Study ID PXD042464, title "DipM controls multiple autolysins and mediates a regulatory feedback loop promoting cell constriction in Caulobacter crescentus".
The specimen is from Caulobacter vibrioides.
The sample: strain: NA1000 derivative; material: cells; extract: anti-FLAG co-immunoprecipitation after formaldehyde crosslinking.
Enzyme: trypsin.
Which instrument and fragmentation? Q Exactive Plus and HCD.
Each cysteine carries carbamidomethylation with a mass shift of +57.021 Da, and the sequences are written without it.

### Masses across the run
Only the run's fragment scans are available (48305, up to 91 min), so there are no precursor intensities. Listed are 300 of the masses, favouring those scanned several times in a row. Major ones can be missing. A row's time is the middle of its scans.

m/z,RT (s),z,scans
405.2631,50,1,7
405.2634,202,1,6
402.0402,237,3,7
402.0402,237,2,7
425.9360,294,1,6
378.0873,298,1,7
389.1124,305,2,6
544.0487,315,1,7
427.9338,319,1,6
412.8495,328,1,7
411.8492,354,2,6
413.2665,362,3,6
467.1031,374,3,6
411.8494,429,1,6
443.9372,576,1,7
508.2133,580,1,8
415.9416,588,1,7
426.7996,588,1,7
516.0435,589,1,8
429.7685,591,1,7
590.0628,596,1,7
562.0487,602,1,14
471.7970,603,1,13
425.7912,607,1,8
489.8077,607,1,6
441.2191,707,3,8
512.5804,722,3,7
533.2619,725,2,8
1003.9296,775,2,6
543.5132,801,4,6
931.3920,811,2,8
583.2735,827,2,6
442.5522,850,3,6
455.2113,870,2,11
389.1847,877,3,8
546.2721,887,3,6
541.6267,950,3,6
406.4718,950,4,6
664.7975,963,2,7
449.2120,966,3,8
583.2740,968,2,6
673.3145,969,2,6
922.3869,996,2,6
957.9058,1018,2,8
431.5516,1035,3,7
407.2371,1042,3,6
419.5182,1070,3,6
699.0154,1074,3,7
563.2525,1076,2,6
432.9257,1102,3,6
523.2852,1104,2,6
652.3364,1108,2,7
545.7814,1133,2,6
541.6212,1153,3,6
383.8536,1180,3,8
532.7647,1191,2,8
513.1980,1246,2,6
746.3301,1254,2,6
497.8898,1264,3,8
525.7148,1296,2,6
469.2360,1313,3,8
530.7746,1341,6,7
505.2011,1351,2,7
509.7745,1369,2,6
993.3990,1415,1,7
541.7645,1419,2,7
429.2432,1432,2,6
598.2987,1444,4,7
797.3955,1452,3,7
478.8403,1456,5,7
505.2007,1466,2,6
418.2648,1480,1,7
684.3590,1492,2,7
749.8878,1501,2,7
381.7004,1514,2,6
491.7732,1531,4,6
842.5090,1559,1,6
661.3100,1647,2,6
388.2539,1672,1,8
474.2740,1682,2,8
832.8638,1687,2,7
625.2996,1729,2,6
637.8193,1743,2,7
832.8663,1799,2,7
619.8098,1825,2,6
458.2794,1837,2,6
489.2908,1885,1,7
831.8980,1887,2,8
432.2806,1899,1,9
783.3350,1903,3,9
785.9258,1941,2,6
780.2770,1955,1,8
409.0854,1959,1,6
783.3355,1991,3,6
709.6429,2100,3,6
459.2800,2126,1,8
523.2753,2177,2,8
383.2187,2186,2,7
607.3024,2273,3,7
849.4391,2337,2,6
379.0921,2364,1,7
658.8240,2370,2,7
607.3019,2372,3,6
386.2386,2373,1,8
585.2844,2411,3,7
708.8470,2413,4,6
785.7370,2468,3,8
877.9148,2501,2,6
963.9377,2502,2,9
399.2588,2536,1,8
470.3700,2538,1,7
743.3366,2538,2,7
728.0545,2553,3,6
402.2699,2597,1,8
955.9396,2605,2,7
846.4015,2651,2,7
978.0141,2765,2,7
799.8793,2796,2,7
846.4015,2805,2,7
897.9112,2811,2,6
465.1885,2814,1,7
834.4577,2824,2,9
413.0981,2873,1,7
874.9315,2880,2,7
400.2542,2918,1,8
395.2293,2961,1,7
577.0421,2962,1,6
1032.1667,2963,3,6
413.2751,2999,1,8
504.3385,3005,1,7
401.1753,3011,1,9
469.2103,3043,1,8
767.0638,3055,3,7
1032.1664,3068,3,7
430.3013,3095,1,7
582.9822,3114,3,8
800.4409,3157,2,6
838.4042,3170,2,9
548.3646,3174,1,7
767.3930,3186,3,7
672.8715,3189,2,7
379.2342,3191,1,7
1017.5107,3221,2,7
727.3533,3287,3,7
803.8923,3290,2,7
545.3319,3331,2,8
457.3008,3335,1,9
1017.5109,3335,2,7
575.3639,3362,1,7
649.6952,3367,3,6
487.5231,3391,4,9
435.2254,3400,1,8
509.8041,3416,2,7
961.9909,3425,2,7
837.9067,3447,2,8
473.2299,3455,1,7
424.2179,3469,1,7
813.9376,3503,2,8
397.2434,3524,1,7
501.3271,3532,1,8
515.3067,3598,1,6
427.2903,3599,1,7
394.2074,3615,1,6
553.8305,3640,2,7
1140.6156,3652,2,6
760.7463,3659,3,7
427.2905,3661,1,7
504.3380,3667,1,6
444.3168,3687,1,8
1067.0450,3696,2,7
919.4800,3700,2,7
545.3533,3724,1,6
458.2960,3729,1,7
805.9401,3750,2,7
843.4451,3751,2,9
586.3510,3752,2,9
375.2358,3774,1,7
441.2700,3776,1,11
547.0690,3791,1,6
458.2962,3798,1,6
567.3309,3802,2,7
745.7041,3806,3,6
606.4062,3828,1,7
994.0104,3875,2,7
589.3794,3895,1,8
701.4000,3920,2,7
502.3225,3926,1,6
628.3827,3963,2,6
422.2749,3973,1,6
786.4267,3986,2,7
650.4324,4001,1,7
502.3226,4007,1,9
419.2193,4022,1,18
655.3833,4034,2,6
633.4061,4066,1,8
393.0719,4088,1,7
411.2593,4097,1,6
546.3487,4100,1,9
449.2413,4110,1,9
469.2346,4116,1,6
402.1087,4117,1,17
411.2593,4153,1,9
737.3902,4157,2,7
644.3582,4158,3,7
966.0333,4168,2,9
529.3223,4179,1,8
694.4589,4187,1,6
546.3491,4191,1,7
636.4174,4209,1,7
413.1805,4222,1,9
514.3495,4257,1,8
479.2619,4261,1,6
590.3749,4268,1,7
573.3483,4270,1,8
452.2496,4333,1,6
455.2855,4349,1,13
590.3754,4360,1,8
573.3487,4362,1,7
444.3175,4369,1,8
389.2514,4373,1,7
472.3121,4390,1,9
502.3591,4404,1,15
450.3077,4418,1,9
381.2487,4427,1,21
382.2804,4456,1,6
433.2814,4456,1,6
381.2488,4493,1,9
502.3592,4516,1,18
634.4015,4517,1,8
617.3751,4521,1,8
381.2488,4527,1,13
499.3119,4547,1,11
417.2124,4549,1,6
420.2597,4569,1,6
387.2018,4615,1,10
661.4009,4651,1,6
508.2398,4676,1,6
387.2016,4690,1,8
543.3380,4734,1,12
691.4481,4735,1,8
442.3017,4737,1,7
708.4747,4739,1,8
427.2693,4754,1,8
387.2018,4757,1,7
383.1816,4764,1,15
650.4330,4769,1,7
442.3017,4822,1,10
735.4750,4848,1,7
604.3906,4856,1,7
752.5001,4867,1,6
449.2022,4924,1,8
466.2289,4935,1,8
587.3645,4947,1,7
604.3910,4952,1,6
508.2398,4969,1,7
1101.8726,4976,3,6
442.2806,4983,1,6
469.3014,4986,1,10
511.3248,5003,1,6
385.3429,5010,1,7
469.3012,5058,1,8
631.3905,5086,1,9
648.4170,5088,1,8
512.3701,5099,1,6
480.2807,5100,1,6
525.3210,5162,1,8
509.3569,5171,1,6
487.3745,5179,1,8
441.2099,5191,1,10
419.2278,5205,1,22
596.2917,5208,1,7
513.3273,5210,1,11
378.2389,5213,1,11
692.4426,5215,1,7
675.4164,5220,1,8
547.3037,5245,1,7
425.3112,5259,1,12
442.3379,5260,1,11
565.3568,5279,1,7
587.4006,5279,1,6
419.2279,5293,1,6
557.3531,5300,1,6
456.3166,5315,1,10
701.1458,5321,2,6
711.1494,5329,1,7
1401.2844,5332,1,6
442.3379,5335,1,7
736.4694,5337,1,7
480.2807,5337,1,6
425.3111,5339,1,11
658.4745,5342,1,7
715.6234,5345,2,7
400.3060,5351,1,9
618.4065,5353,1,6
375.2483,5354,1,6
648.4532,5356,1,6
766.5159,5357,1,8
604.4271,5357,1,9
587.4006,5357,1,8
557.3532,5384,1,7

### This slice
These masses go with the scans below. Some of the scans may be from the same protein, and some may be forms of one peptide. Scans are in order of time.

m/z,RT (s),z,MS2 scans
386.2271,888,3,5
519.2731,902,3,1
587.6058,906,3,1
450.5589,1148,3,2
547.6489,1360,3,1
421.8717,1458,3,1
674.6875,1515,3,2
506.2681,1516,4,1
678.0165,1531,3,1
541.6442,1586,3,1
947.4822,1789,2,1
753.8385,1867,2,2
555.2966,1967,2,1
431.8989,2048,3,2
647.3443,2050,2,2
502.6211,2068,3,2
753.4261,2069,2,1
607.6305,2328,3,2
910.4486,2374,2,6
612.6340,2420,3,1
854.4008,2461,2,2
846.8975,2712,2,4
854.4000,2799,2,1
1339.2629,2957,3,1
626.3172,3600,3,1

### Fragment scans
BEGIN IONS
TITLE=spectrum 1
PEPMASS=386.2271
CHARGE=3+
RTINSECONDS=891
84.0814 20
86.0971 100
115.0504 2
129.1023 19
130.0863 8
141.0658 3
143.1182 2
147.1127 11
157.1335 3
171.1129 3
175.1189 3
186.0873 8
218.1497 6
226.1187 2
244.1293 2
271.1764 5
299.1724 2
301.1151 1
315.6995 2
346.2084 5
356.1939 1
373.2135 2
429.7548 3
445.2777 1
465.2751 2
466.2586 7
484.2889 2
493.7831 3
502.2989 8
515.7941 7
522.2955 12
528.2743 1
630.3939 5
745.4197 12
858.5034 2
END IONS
Possible identities:
1. IGGAIDKGVGAAK: 99%
Source protein: UPF0337 protein CC_0938 (CC_0938, Q9A9N8)
Fragment annotation: 84.0814 is K-NH3 immonium | 86.0971 is L/I immonium | 115.0504 is GG internal | 129.1023 is y1-H2O | 130.0863 is y1-NH3 | 143.1182 is a2 | 147.1127 is y1 | 171.1129 is b2 | 186.0873 is GGA internal | 218.1497 is y2 | 244.1293 is DK internal | 271.1764 is y3-H2O | 299.1724 is b4 | 315.6995 is y7^2 | 346.2084 is y4 | 373.2135 is y8^2 | 429.7548 is y9^2 | 445.2777 is y5 | 465.2751 is y10^2 | 493.7831 is y11^2 | 502.2989 is y6 | 522.2955 is y12^2 | 630.3939 is y7 | 745.4197 is y8 | 858.5034 is y9

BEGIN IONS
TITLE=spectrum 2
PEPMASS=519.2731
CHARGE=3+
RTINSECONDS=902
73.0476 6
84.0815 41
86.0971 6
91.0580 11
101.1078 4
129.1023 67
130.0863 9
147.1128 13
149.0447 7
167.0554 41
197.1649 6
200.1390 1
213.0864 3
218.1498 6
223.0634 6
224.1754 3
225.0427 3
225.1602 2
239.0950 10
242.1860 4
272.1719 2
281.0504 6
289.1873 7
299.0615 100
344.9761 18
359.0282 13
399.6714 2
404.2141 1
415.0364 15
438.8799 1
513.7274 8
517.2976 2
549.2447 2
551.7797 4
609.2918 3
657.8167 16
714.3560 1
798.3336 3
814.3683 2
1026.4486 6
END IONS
Possible identities:
1. KLPDADRQDLDAAK: 99%
Source protein: Spx/MgsR-related protein (CCNA_01714, A0A0H3CA40)
Fragment annotation: 84.0815 is K-NH3 immonium | 86.0971 is L/I immonium | 101.1078 is a1 | 129.1023 is y1-H2O | 130.0863 is y1-NH3 | 147.1128 is y1 | 200.1390 is y2-H2O | 218.1498 is y2 | 224.1754 is b2-H2O | 225.1602 is b2-NH3 | 242.1860 is b2 | 289.1873 is y3 | 404.2141 is y4 | 438.8799 is y12^3 | 517.2976 is y5 | 551.7797 is y10^2 | 609.2918 is y11^2 | 657.8167 is y12^2 | 714.3560 is y13^2

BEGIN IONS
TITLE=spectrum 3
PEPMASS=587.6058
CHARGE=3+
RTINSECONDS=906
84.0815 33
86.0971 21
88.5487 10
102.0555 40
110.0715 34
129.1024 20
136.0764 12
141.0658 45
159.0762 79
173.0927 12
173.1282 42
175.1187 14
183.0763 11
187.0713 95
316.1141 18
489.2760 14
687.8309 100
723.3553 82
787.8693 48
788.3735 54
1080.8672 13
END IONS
Possible identities:
1. GEEAGGEIEREDVASGR: 90%
Source protein: GntR-family transcriptional regulator (CCNA_01487, A0A0H3C875)
Fragment annotation: 86.0971 is L/I immonium | 102.0555 is E immonium | 159.0762 is a2 | 175.1187 is y1 | 187.0713 is b2 | 316.1141 is b3 | 489.2760 is y5 | 687.8309 is y13^2 | 723.3553 is y14^2 | 787.8693 is y15^2 | 788.3735 is y15^2 M+1

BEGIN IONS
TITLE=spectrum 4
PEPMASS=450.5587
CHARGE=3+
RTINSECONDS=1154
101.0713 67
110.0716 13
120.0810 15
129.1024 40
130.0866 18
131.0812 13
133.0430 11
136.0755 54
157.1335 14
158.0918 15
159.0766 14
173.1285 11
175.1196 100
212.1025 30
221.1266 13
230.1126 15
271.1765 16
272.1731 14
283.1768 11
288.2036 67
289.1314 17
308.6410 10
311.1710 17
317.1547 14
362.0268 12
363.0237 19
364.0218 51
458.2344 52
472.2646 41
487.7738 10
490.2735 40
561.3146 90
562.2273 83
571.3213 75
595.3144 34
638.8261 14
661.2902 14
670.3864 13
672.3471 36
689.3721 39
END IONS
Possible identities:
1. CKGTDVQAW(ox)IR: 90%
Source protein: Lysozyme C (LYZ, P00698, Gallus gallus), a common contaminant
Fragment annotation: 101.0713 is Q immonium | 131.0812 is GT-CO internal | 133.0430 is a1 | 158.0918 is y1-NH3 | 159.0766 is GT internal | 175.1196 is y1 | 271.1765 is y2-NH3 | 288.2036 is y2 | 289.1314 is b2 | 472.2646 is y3-H2O | 490.2735 is y3 | 561.3146 is y4 | 562.2273 is b5 | 595.3144 is y10^2 | 661.2902 is b6 | 672.3471 is y5-NH3 | 689.3721 is y5

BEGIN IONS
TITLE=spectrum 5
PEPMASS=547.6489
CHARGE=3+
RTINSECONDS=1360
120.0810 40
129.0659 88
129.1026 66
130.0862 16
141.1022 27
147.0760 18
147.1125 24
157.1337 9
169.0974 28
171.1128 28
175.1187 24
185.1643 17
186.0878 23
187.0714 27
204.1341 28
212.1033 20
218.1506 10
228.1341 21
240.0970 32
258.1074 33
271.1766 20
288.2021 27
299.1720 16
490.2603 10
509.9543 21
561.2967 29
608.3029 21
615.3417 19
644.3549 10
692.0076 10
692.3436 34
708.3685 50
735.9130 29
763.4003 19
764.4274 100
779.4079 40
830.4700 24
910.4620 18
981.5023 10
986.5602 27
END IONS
Compared with scan 1, the neutral mass is about 484.27 Da heavier. Recurring here: scan 1's b2, b4 and y1. Moved by the same mass, divided by the ion's charge: scan 1's y4 to 830.4700 (y9 here), y6 to 986.5602 (y11 here), y8^2 to 615.3417 (y13^2 here), y11^2 to 735.9130 (y16^2 here), y12^2 to 764.4274 (y17^2 here).
Possible identities:
1. IGGAIDKGVGAAKEAVGK: 99%
Source protein: UPF0337 protein CC_0938 (CC_0938, Q9A9N8)
Fragment annotation: 129.1026 is y1-H2O | 130.0862 is y1-NH3 | 147.1125 is y1 | 171.1128 is b2 | 186.0878 is GGA internal | 204.1341 is y2 | 228.1341 is b3 | 271.1766 is a4 | 299.1720 is b4 | 509.9543 is y17^3 | 615.3417 is y13^2 | 735.9130 is y16^2 | 764.4274 is y17^2 | 830.4700 is y9 | 986.5602 is y11

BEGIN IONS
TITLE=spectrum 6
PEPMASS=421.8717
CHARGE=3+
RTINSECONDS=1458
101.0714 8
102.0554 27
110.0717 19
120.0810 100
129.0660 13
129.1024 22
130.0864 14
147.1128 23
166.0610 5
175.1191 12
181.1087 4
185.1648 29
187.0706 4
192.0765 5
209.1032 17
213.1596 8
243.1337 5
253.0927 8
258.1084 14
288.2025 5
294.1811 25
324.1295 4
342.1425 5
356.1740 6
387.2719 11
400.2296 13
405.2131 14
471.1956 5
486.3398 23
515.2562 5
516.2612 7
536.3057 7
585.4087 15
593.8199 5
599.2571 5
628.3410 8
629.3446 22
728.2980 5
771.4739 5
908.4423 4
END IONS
Possible identities:
1. FAHDQELEFK: 99%
Source protein: DUF1476 domain-containing protein (CCNA_02575, A0A0H3CAW0)
Fragment annotation: 101.0714 is Q immonium | 102.0554 is E immonium | 110.0717 is H immonium | 120.0810 is F immonium | 129.1024 is y1-H2O | 130.0864 is y1-NH3 | 147.1128 is y1 | 181.1087 is AH-CO internal | 209.1032 is AH internal | 243.1337 is EL internal | 253.0927 is HD internal | 258.1084 is QE internal | 294.1811 is y2 | 324.1295 is AHD internal | 356.1740 is b3 | 405.2131 is y3-H2O | 471.1956 is b4 | 536.3057 is y4 | 599.2571 is b5 | 728.2980 is b6 | 908.4423 is y7

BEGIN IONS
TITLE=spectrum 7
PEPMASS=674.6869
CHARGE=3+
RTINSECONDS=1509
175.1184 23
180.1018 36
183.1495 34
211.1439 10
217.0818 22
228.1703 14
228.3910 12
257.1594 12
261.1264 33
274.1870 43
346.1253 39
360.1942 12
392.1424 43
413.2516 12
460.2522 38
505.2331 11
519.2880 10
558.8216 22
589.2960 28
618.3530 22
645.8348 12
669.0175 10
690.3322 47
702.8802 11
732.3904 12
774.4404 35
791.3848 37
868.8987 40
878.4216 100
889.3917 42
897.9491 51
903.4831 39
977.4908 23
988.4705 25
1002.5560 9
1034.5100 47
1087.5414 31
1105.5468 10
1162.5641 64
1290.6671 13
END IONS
Possible identities:
1. KVFEDLKGAGVSTTEGEVR: 99%
Source protein: DUF1476 domain-containing protein (CCNA_02575, A0A0H3CAW0)
Fragment annotation: 175.1184 is y1 | 211.1439 is b2-NH3 | 228.1703 is b2 | 257.1594 is y2-NH3 | 274.1870 is y2 | 392.1424 is FED internal | 460.2522 is y4 | 589.2960 is y5 | 645.8348 is y13^2 | 669.0175 is p-NH3^3 | 690.3322 is y6 | 732.3904 is b6 | 791.3848 is y7 | 878.4216 is y8 | 897.9491 is y17^2 | 977.4908 is y9 | 1034.5100 is y10 | 1087.5414 is y11-H2O | 1105.5468 is y11 | 1162.5641 is y12 | 1290.6671 is y13

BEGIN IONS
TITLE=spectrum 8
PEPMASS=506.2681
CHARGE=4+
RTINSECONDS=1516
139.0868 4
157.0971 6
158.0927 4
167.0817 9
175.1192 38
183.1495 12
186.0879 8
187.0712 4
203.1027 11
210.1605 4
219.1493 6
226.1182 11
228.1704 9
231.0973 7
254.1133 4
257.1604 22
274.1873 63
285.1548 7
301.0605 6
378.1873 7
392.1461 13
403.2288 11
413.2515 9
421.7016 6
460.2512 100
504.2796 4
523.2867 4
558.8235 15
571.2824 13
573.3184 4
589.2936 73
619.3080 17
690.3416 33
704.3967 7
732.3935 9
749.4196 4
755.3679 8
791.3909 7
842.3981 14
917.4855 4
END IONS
Same neutral mass as scan 7, at another charge and at about the same time. Recurring here: that scan's b2, b6, y1, y2, y4, y5, y6 and y7.
Possible identities:
1. KVFEDLKGAGVSTTEGEVR: 99%
Source protein: DUF1476 domain-containing protein (CCNA_02575, A0A0H3CAW0)
Fragment annotation: 157.0971 is GV internal | 158.0927 is y1-NH3 | 175.1192 is y1 | 186.0879 is GAG internal | 187.0712 is EG internal | 203.1027 is TT internal | 210.1605 is b2-H2O | 228.1704 is b2 | 231.0973 is TE internal | 257.1604 is y2-NH3 | 274.1873 is y2 | 285.1548 is GAGV internal | 392.1461 is FED internal | 403.2288 is y3 | 460.2512 is y4 | 504.2796 is b4 | 523.2867 is b10^2 | 571.2824 is y5-H2O | 589.2936 is y5 | 619.3080 is b5 | 690.3416 is y6 | 704.3967 is a6 | 732.3935 is b6 | 791.3909 is y7

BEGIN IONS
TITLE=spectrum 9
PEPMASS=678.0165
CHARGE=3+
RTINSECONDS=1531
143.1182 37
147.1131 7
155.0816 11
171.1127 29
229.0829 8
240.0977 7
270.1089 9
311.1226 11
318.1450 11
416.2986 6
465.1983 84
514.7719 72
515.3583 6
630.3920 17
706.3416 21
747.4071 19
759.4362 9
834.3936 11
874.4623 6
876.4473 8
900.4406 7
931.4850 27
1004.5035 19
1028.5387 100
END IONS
Possible identities:
1. AVVKSDFEQPGDEDVLRK: 99%
Source protein: DUF1476 domain-containing protein (CCNA_02575, A0A0H3CAW0)
Fragment annotation: 143.1182 is a2 | 147.1131 is y1 | 155.0816 is PG internal | 171.1127 is b2 | 270.1089 is PGD internal | 416.2986 is y3 | 514.7719 is y9^2 | 630.3920 is y5 | 747.4071 is b7 | 759.4362 is y6 | 874.4623 is y7 | 876.4473 is b8 | 931.4850 is y8 | 1004.5035 is b9 | 1028.5387 is y9

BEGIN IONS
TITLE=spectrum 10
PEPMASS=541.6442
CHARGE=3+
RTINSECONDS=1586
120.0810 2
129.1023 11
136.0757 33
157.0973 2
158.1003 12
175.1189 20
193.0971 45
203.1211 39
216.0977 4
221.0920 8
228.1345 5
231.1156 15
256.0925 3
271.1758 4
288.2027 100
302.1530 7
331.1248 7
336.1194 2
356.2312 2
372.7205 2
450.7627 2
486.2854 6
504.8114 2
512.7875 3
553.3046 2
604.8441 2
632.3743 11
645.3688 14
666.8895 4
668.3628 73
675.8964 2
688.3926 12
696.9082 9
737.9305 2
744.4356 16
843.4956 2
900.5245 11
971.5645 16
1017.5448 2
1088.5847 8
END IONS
Possible identities:
1. MVAIAERPRPVDIR: 99%
Source protein: Acyl-CoA thioesterase 2 (CCNA_03764, A0A0H3CDZ4)
Fragment annotation: 175.1189 is y1 | 203.1211 is a2 | 231.1156 is b2 | 271.1758 is y2-NH3 | 288.2027 is y2 | 302.1530 is b3 | 504.8114 is y8^2 | 512.7875 is b9^2 | 604.8441 is y10^2 | 668.3628 is b12^2 | 688.3926 is y12-NH3^2 | 696.9082 is y12^2 | 737.9305 is y13-NH3^2
Probably mixed in: GYDSAGVAGVVGGKVER/3 at m/z 540.95, with 221.0920 is b2 | 336.1194 is b3 | 645.3688 is y6 | 744.4356 is y7 | 900.5245 is y9 | 971.5645 is y10

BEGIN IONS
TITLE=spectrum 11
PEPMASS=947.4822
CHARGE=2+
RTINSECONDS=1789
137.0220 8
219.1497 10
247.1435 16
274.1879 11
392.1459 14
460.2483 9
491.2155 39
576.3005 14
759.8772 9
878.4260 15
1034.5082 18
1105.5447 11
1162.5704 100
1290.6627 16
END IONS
Against scan 7, the neutral mass is about 128.09 Da lighter. Recurring here: that scan's y2, y4, y8, y10, y11, y12 and y13.
Possible identities:
1. VFEDLKGAGVSTTEGEVR: 99%
Source protein: DUF1476 domain-containing protein (CCNA_02575, A0A0H3CAW0)
Fragment annotation: 219.1497 is a2 | 247.1435 is b2 | 274.1879 is y2 | 392.1459 is FED internal | 460.2483 is y4 | 491.2155 is b4 | 759.8772 is y15^2 | 878.4260 is y8 | 1034.5082 is y10 | 1105.5447 is y11 | 1162.5704 is y12 | 1290.6627 is y13

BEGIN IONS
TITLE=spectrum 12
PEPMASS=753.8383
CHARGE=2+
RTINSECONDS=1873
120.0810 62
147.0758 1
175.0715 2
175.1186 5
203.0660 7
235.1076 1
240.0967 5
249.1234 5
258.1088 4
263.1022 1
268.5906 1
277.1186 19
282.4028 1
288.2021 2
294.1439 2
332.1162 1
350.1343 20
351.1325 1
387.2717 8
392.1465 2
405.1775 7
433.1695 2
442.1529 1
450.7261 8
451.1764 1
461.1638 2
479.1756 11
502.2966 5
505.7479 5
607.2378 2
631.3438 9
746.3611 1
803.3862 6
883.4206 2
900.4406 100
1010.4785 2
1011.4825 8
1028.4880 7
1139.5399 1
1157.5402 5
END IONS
Possible identities:
1. SDFEQPGDEDVLR: 99%
Source protein: DUF1476 domain-containing protein (CCNA_02575, A0A0H3CAW0)
Fragment annotation: 120.0810 is F immonium | 175.0715 is a2 | 175.1186 is y1 | 203.0660 is b2 | 235.1076 is DF-CO internal | 240.0967 is EQ-H2O internal | 249.1234 is FE-CO internal | 258.1088 is EQ internal | 263.1022 is DF internal | 277.1186 is FE internal | 288.2021 is y2 | 350.1343 is b3 | 387.2717 is y3 | 392.1465 is DFE internal | 405.1775 is FEQ internal | 450.7261 is y8^2 | 461.1638 is b4-H2O | 479.1756 is b4 | 502.2966 is y4 | 505.7479 is y9-H2O^2 | 607.2378 is b5 | 631.3438 is y5 | 746.3611 is y6 | 803.3862 is y7 | 883.4206 is y8-NH3 | 900.4406 is y8 | 1010.4785 is y9-H2O | 1011.4825 is y9-NH3 | 1028.4880 is y9 | 1139.5399 is y10-H2O | 1157.5402 is y10

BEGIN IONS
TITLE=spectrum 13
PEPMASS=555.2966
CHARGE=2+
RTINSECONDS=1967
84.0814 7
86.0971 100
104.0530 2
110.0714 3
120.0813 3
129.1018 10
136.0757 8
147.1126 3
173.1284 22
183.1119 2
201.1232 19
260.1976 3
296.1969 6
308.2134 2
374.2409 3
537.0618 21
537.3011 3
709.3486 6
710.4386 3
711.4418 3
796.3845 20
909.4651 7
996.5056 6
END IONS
Possible identities: no peptide assigned

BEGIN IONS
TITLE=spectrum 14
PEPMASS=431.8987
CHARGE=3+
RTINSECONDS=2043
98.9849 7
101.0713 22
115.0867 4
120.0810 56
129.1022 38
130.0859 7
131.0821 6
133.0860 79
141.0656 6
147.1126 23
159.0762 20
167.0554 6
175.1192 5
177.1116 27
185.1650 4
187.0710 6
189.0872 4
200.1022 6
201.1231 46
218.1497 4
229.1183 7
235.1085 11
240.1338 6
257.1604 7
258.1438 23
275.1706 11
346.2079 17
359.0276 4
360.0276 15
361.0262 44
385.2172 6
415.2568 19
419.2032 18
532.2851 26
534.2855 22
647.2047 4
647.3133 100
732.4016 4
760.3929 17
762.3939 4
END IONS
Possible identities:
1. DIRFDLTSAQK: 99%
Source protein: Metal-dependent hydrolase (CCNA_01406, A0A0H3C6G1)
Fragment annotation: 101.0713 is Q immonium | 120.0810 is F immonium | 129.1022 is y1-H2O | 130.0859 is y1-NH3 | 131.0821 is SA-CO internal | 141.0656 is SA-H2O internal | 147.1126 is y1 | 159.0762 is SA internal | 189.0872 is TS internal | 200.1022 is AQ internal | 201.1231 is a2 | 229.1183 is b2 | 257.1604 is y2-H2O | 258.1438 is y2-NH3 | 275.1706 is y2 | 346.2079 is y3 | 385.2172 is b3 | 419.2032 is RFD internal | 532.2851 is b4 | 534.2855 is y5 | 647.3133 is b5 | 732.4016 is a6 | 760.3929 is b6 | 762.3939 is y7

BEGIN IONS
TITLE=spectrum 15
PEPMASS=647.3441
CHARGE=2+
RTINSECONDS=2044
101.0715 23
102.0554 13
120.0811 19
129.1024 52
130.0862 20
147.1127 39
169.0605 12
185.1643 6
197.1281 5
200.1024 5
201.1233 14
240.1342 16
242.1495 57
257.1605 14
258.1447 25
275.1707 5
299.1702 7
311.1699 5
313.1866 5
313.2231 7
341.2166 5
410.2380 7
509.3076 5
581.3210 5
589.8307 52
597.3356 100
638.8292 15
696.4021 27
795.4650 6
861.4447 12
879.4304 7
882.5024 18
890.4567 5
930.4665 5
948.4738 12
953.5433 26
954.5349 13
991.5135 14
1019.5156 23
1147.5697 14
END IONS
Possible identities:
1. DIRFDLTSAQK: 99%
Source protein: Metal-dependent hydrolase (CCNA_01406, A0A0H3C6G1)
Fragment annotation: 101.0715 is Q immonium | 120.0811 is F immonium | 129.1024 is y1-H2O | 130.0862 is y1-NH3 | 147.1127 is y1 | 201.1233 is a2 | 257.1605 is y2-H2O | 258.1447 is y2-NH3 | 275.1707 is y2 | 581.3210 is y10-NH3^2 | 589.8307 is y10^2 | 638.8292 is p-NH3^2 | 861.4447 is b7 | 930.4665 is b8-H2O | 948.4738 is b8 | 991.5135 is a9 | 1019.5156 is b9 | 1147.5697 is b10

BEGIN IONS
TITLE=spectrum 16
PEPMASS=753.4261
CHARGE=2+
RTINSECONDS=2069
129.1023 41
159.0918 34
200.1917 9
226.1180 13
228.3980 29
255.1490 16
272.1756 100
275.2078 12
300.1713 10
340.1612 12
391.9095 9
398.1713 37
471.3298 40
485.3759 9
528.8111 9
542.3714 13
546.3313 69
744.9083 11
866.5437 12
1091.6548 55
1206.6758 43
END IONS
Possible identities:
1. WIDPQNPIAPVKK: 99%
Source protein: Acyl-CoA thioesterase 2 (CCNA_03764, A0A0H3CDZ4)
Fragment annotation: 129.1023 is y1-H2O | 159.0918 is W immonium | 226.1180 is PQ internal | 272.1756 is a2 | 275.2078 is y2 | 300.1713 is b2 | 340.1612 is PQN internal | 471.3298 is y4 | 542.3714 is y5 | 546.3313 is y10^2 | 744.9083 is p-NH3^2 | 866.5437 is y8 | 1091.6548 is y10 | 1206.6758 is y11

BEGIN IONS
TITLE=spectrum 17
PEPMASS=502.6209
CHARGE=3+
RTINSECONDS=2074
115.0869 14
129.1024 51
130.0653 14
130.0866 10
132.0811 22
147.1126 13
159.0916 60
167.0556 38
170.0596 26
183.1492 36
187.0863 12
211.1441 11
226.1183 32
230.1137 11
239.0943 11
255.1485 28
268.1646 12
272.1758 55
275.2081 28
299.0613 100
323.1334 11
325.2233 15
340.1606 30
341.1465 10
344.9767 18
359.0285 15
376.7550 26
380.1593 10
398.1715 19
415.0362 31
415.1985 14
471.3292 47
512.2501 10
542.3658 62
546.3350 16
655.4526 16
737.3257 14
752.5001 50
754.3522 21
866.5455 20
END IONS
The same neutral mass as scan 16, at another charge and at about the same time. Recurring here: that scan's y2, y4, y5, y8 and y10^2.
Possible identities:
1. WIDPQNPIAPVKK: 99%
Source protein: Acyl-CoA thioesterase 2 (CCNA_03764, A0A0H3CDZ4)
Fragment annotation: 129.1024 is y1-H2O | 130.0866 is y1-NH3 | 147.1126 is y1 | 159.0916 is W immonium | 183.1492 is PI-CO internal | 211.1441 is PI internal | 226.1183 is PQ internal | 268.1646 is APV internal | 272.1758 is a2 | 275.2081 is y2 | 325.2233 is PVK internal | 340.1606 is PQN internal | 341.1465 is DPQ internal | 376.7550 is y7^2 | 415.1985 is b3 | 471.3292 is y4 | 512.2501 is b4 | 542.3658 is y5 | 546.3350 is y10^2 | 655.4526 is y6 | 737.3257 is b6-NH3 | 752.5001 is y7 | 754.3522 is b6 | 866.5455 is y8

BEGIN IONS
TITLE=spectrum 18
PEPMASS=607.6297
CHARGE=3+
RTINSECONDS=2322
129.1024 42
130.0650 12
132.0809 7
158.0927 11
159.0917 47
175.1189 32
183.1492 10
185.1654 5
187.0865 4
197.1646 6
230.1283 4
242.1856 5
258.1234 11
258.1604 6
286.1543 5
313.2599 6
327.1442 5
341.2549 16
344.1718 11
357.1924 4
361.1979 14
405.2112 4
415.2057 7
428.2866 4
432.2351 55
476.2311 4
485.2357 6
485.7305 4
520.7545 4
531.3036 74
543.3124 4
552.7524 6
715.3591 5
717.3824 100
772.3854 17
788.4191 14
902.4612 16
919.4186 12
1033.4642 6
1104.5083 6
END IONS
Possible identities:
1. KIVSDGN(deam)GM(ox)NAWVAWR: 98%
Source protein: Lysozyme C (LYZ, P00698, Gallus gallus), a common contaminant
Fragment annotation: 158.0927 is y1-NH3 | 159.0917 is W immonium | 175.1189 is y1 | 230.1283 is AW-CO internal | 242.1856 is b2 | 258.1234 is AW internal | 258.1604 is WV-CO internal | 286.1543 is WV internal | 313.2599 is a3 | 341.2549 is b3 | 344.1718 is y2-NH3 | 357.1924 is AWV internal | 361.1979 is y2 | 415.2057 is y3-NH3 | 428.2866 is b4 | 432.2351 is y3 | 531.3036 is y4 | 543.3124 is b5 | 552.7524 is b11^2 | 715.3591 is b7 | 717.3824 is y5 | 772.3854 is b8 | 788.4191 is y6 | 902.4612 is y7 | 919.4186 is b9 | 1033.4642 is b10 | 1104.5083 is b11

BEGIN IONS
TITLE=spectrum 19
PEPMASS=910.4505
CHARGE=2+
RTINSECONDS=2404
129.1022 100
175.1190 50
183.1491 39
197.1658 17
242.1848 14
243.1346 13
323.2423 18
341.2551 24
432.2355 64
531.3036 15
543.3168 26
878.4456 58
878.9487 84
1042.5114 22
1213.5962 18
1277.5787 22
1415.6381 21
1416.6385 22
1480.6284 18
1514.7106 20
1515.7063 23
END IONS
Relative to scan 18, this peptide measures about 0.98 Da lighter. Recurring here: that scan's b2, b3, b5, y1, y3 and y4.
Possible identities:
1. KIVSDGNGM(ox)NAWVAWR: 90%
Source protein: Lysozyme C (LYZ, P00698, Gallus gallus), a common contaminant
Fragment annotation: 175.1190 is y1 | 242.1848 is b2 | 323.2423 is b3-H2O | 341.2551 is b3 | 432.2355 is y3 | 531.3036 is y4 | 543.3168 is b5 | 878.4456 is p-CH4SO^2 | 878.9487 is p-CH4SO^2 M+1 | 1277.5787 is y11 | 1415.6381 is y13-CH4SO | 1416.6385 is y13-CH4SO M+1 | 1514.7106 is y14-CH4SO | 1515.7063 is y14-CH4SO M+1

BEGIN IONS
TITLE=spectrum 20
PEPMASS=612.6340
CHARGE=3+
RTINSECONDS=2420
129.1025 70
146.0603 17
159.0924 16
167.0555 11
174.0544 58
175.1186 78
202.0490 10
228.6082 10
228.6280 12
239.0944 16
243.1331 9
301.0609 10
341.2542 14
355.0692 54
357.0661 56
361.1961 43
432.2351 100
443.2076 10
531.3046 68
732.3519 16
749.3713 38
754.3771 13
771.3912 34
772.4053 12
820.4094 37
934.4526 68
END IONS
Compared with scan 19, this peptide measures about 15.99 Da heavier. Recurring here: that scan's b3, y1, y3 and y4.
Possible identities:
1. KIVSDGNGMNAW(diox)VAWR: 90%
Source protein: Lysozyme C (LYZ, P00698, Gallus gallus), a common contaminant
Fragment annotation: 159.0924 is W immonium | 175.1186 is y1 | 341.2542 is b3 | 361.1961 is y2 | 432.2351 is y3 | 443.2076 is b9-NH3^2 | 531.3046 is y4 | 732.3519 is y5-NH3 | 749.3713 is y5 | 754.3771 is b8-NH3 | 771.3912 is b8 | 820.4094 is y6 | 934.4526 is y7

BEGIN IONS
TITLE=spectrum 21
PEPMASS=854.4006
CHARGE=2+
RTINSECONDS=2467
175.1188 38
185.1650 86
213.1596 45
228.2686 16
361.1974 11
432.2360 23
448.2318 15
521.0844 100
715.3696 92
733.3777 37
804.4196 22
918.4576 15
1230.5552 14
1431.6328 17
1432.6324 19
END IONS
Against scan 18, the neutral mass is about 113.08 Da lighter. Shared peaks include that scan's y1, y2 and y3.
Possible identities:
1. IVSDGNGM(ox)NAW(ox)VAWR: 70%
Source protein: Lysozyme C (LYZ, P00698, Gallus gallus), a common contaminant, if the peptide is right
Fragment annotation: 175.1188 is y1 | 185.1650 is a2 | 213.1596 is b2 | 361.1974 is y2 | 432.2360 is y3 | 733.3777 is y5 | 804.4196 is y6 | 918.4576 is y7 | 1431.6328 is y13-CH4SO | 1432.6324 is y13-CH4SO M+1

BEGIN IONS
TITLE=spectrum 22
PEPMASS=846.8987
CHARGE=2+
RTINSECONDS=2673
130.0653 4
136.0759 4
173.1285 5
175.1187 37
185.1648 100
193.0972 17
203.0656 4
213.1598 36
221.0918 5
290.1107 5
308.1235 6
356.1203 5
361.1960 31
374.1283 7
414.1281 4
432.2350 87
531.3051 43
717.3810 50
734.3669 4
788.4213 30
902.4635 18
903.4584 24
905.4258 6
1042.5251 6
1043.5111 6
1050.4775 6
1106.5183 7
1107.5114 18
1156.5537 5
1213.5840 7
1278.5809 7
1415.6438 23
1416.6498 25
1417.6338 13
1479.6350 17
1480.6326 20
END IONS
Possible identities:
1. IVSDGN(deam)GM(ox)NAWVAWR: 50%
2. IVSDGNGM(ox)N(deam)AWVAWR: 35%
3. IVSDGNGM(ox)NAWVAWR selected as M+1: 5%
Source protein: Lysozyme C (LYZ, P00698, Gallus gallus), a common contaminant
Fragment annotation (best match): 175.1187 is y1 | 185.1648 is a2 | 203.0656 is SD internal | 213.1598 is b2 | 361.1960 is y2 | 432.2350 is y3 | 531.3051 is y4 | 717.3810 is y5 | 788.4213 is y6 | 902.4635 is y7 | 1042.5251 is y9-CH4SO | 1106.5183 is y9 | 1278.5809 is y11 | 1480.6326 is y13

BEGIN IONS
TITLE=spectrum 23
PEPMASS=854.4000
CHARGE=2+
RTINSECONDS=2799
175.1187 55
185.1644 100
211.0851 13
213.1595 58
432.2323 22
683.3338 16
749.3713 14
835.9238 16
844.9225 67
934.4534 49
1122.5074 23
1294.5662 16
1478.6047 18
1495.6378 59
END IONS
Possible identities:
1. IVSDGNGMNAW(diox)VAWR: 35%
Source protein: Lysozyme C (LYZ, P00698, Gallus gallus), a common contaminant, if the peptide is right
Fragment annotation: 175.1187 is y1 | 185.1644 is a2 | 213.1595 is b2 | 432.2323 is y3 | 749.3713 is y5 | 934.4534 is y7 | 1122.5074 is y9 | 1478.6047 is y13-NH3 | 1495.6378 is y13

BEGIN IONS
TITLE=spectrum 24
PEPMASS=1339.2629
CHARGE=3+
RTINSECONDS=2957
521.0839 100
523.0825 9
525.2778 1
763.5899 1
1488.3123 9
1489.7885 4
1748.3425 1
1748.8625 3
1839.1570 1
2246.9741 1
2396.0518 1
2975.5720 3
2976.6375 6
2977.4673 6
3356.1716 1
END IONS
Possible identities: unassigned

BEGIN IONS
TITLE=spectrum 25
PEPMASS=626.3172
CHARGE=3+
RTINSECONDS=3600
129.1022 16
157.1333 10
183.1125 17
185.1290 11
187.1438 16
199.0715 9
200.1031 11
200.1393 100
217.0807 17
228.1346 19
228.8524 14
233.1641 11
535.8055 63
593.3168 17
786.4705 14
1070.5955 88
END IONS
Possible identities:
1. NLFDTTDPEIEKLWR: 60%
Source protein: Metal-dependent hydrolase (CCNA_01406, A0A0H3C6G1), if the peptide is right
Fragment annotation: 199.0715 is DT-H2O internal | 200.1393 is a2 | 217.0807 is DT internal | 228.1346 is b2 | 535.8055 is y8^2 | 593.3168 is y9^2 | 1070.5955 is y8

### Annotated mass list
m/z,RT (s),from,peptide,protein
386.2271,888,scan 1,IGGAIDKGVGAAK,CC_0938
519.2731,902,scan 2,KLPDADRQDLDAAK,Spx/MgsR-related protein (A0A0H3CA40)
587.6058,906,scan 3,GEEAGGEIEREDVASGR,GntR-family transcriptional regulator (A0A0H3C875)
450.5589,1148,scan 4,CKGTDVQAW(ox)IR,"LYZ of Gallus gallus, a contaminant"
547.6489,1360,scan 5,IGGAIDKGVGAAKEAVGK,CC_0938
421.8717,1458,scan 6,FAHDQELEFK,DUF1476 domain-containing protein (A0A0H3CAW0)
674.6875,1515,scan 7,KVFEDLKGAGVSTTEGEVR,DUF1476 domain-containing protein (A0A0H3CAW0)
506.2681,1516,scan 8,KVFEDLKGAGVSTTEGEVR,DUF1476 domain-containing protein (A0A0H3CAW0)
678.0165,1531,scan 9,AVVKSDFEQPGDEDVLRK,DUF1476 domain-containing protein (A0A0H3CAW0)
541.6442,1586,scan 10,MVAIAERPRPVDIR,Acyl-CoA thioesterase 2 (A0A0H3CDZ4)
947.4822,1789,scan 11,VFEDLKGAGVSTTEGEVR,DUF1476 domain-containing protein (A0A0H3CAW0)
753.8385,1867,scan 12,SDFEQPGDEDVLR,DUF1476 domain-containing protein (A0A0H3CAW0)
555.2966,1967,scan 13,not assigned,-
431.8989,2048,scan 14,DIRFDLTSAQK,Metal-dependent hydrolase (A0A0H3C6G1)
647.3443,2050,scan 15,DIRFDLTSAQK,Metal-dependent hydrolase (A0A0H3C6G1)
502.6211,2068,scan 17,WIDPQNPIAPVKK,Acyl-CoA thioesterase 2 (A0A0H3CDZ4)
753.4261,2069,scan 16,WIDPQNPIAPVKK,Acyl-CoA thioesterase 2 (A0A0H3CDZ4)
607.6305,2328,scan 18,KIVSDGN(deam)GM(ox)NAWVAWR,"LYZ of Gallus gallus, a contaminant"
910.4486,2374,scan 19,KIVSDGNGM(ox)NAWVAWR,"LYZ of Gallus gallus, a contaminant"
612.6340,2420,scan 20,KIVSDGNGMNAW(diox)VAWR,"LYZ of Gallus gallus, a contaminant"
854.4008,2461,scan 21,IVSDGNGM(ox)NAW(ox)VAWR (uncertain),"LYZ of Gallus gallus, a contaminant, if the peptide is right"
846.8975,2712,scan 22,IVSDGN(deam)GM(ox)NAWVAWR (modification uncertain),"LYZ of Gallus gallus, a contaminant"
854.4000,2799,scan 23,IVSDGNGMNAW(diox)VAWR (only a guess),"LYZ of Gallus gallus, a contaminant, if the peptide is right"
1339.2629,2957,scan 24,not assigned,-
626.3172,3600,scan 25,NLFDTTDPEIEKLWR (uncertain),"Metal-dependent hydrolase (A0A0H3C6G1), if the peptide is right"

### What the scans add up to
- Scans 1 and 5: 2 peptides of UPF0337 protein CC_0938 (CC_0938, Q9A9N8). These scans cover residues 8-25 of its 67 residues.
- Scans 4, 18, 19, 20 and 22: 3 peptides of Lysozyme C (LYZ, P00698, Gallus gallus), a common contaminant. These scans cover residues 115-130 and 133-143 of its 147 residues. Scans 21 and 23 may belong here too.
- Scans 6, 7, 8, 9, 11 and 12: 5 peptides of DUF1476 domain-containing protein (CCNA_02575, A0A0H3CAW0). These scans cover residues 15-24 and 52-87 of its 104 residues.
- Scans 10, 16 and 17: 2 peptides of Acyl-CoA thioesterase 2 (CCNA_03764, A0A0H3CDZ4). These scans cover residues 146-172 of its 284 residues.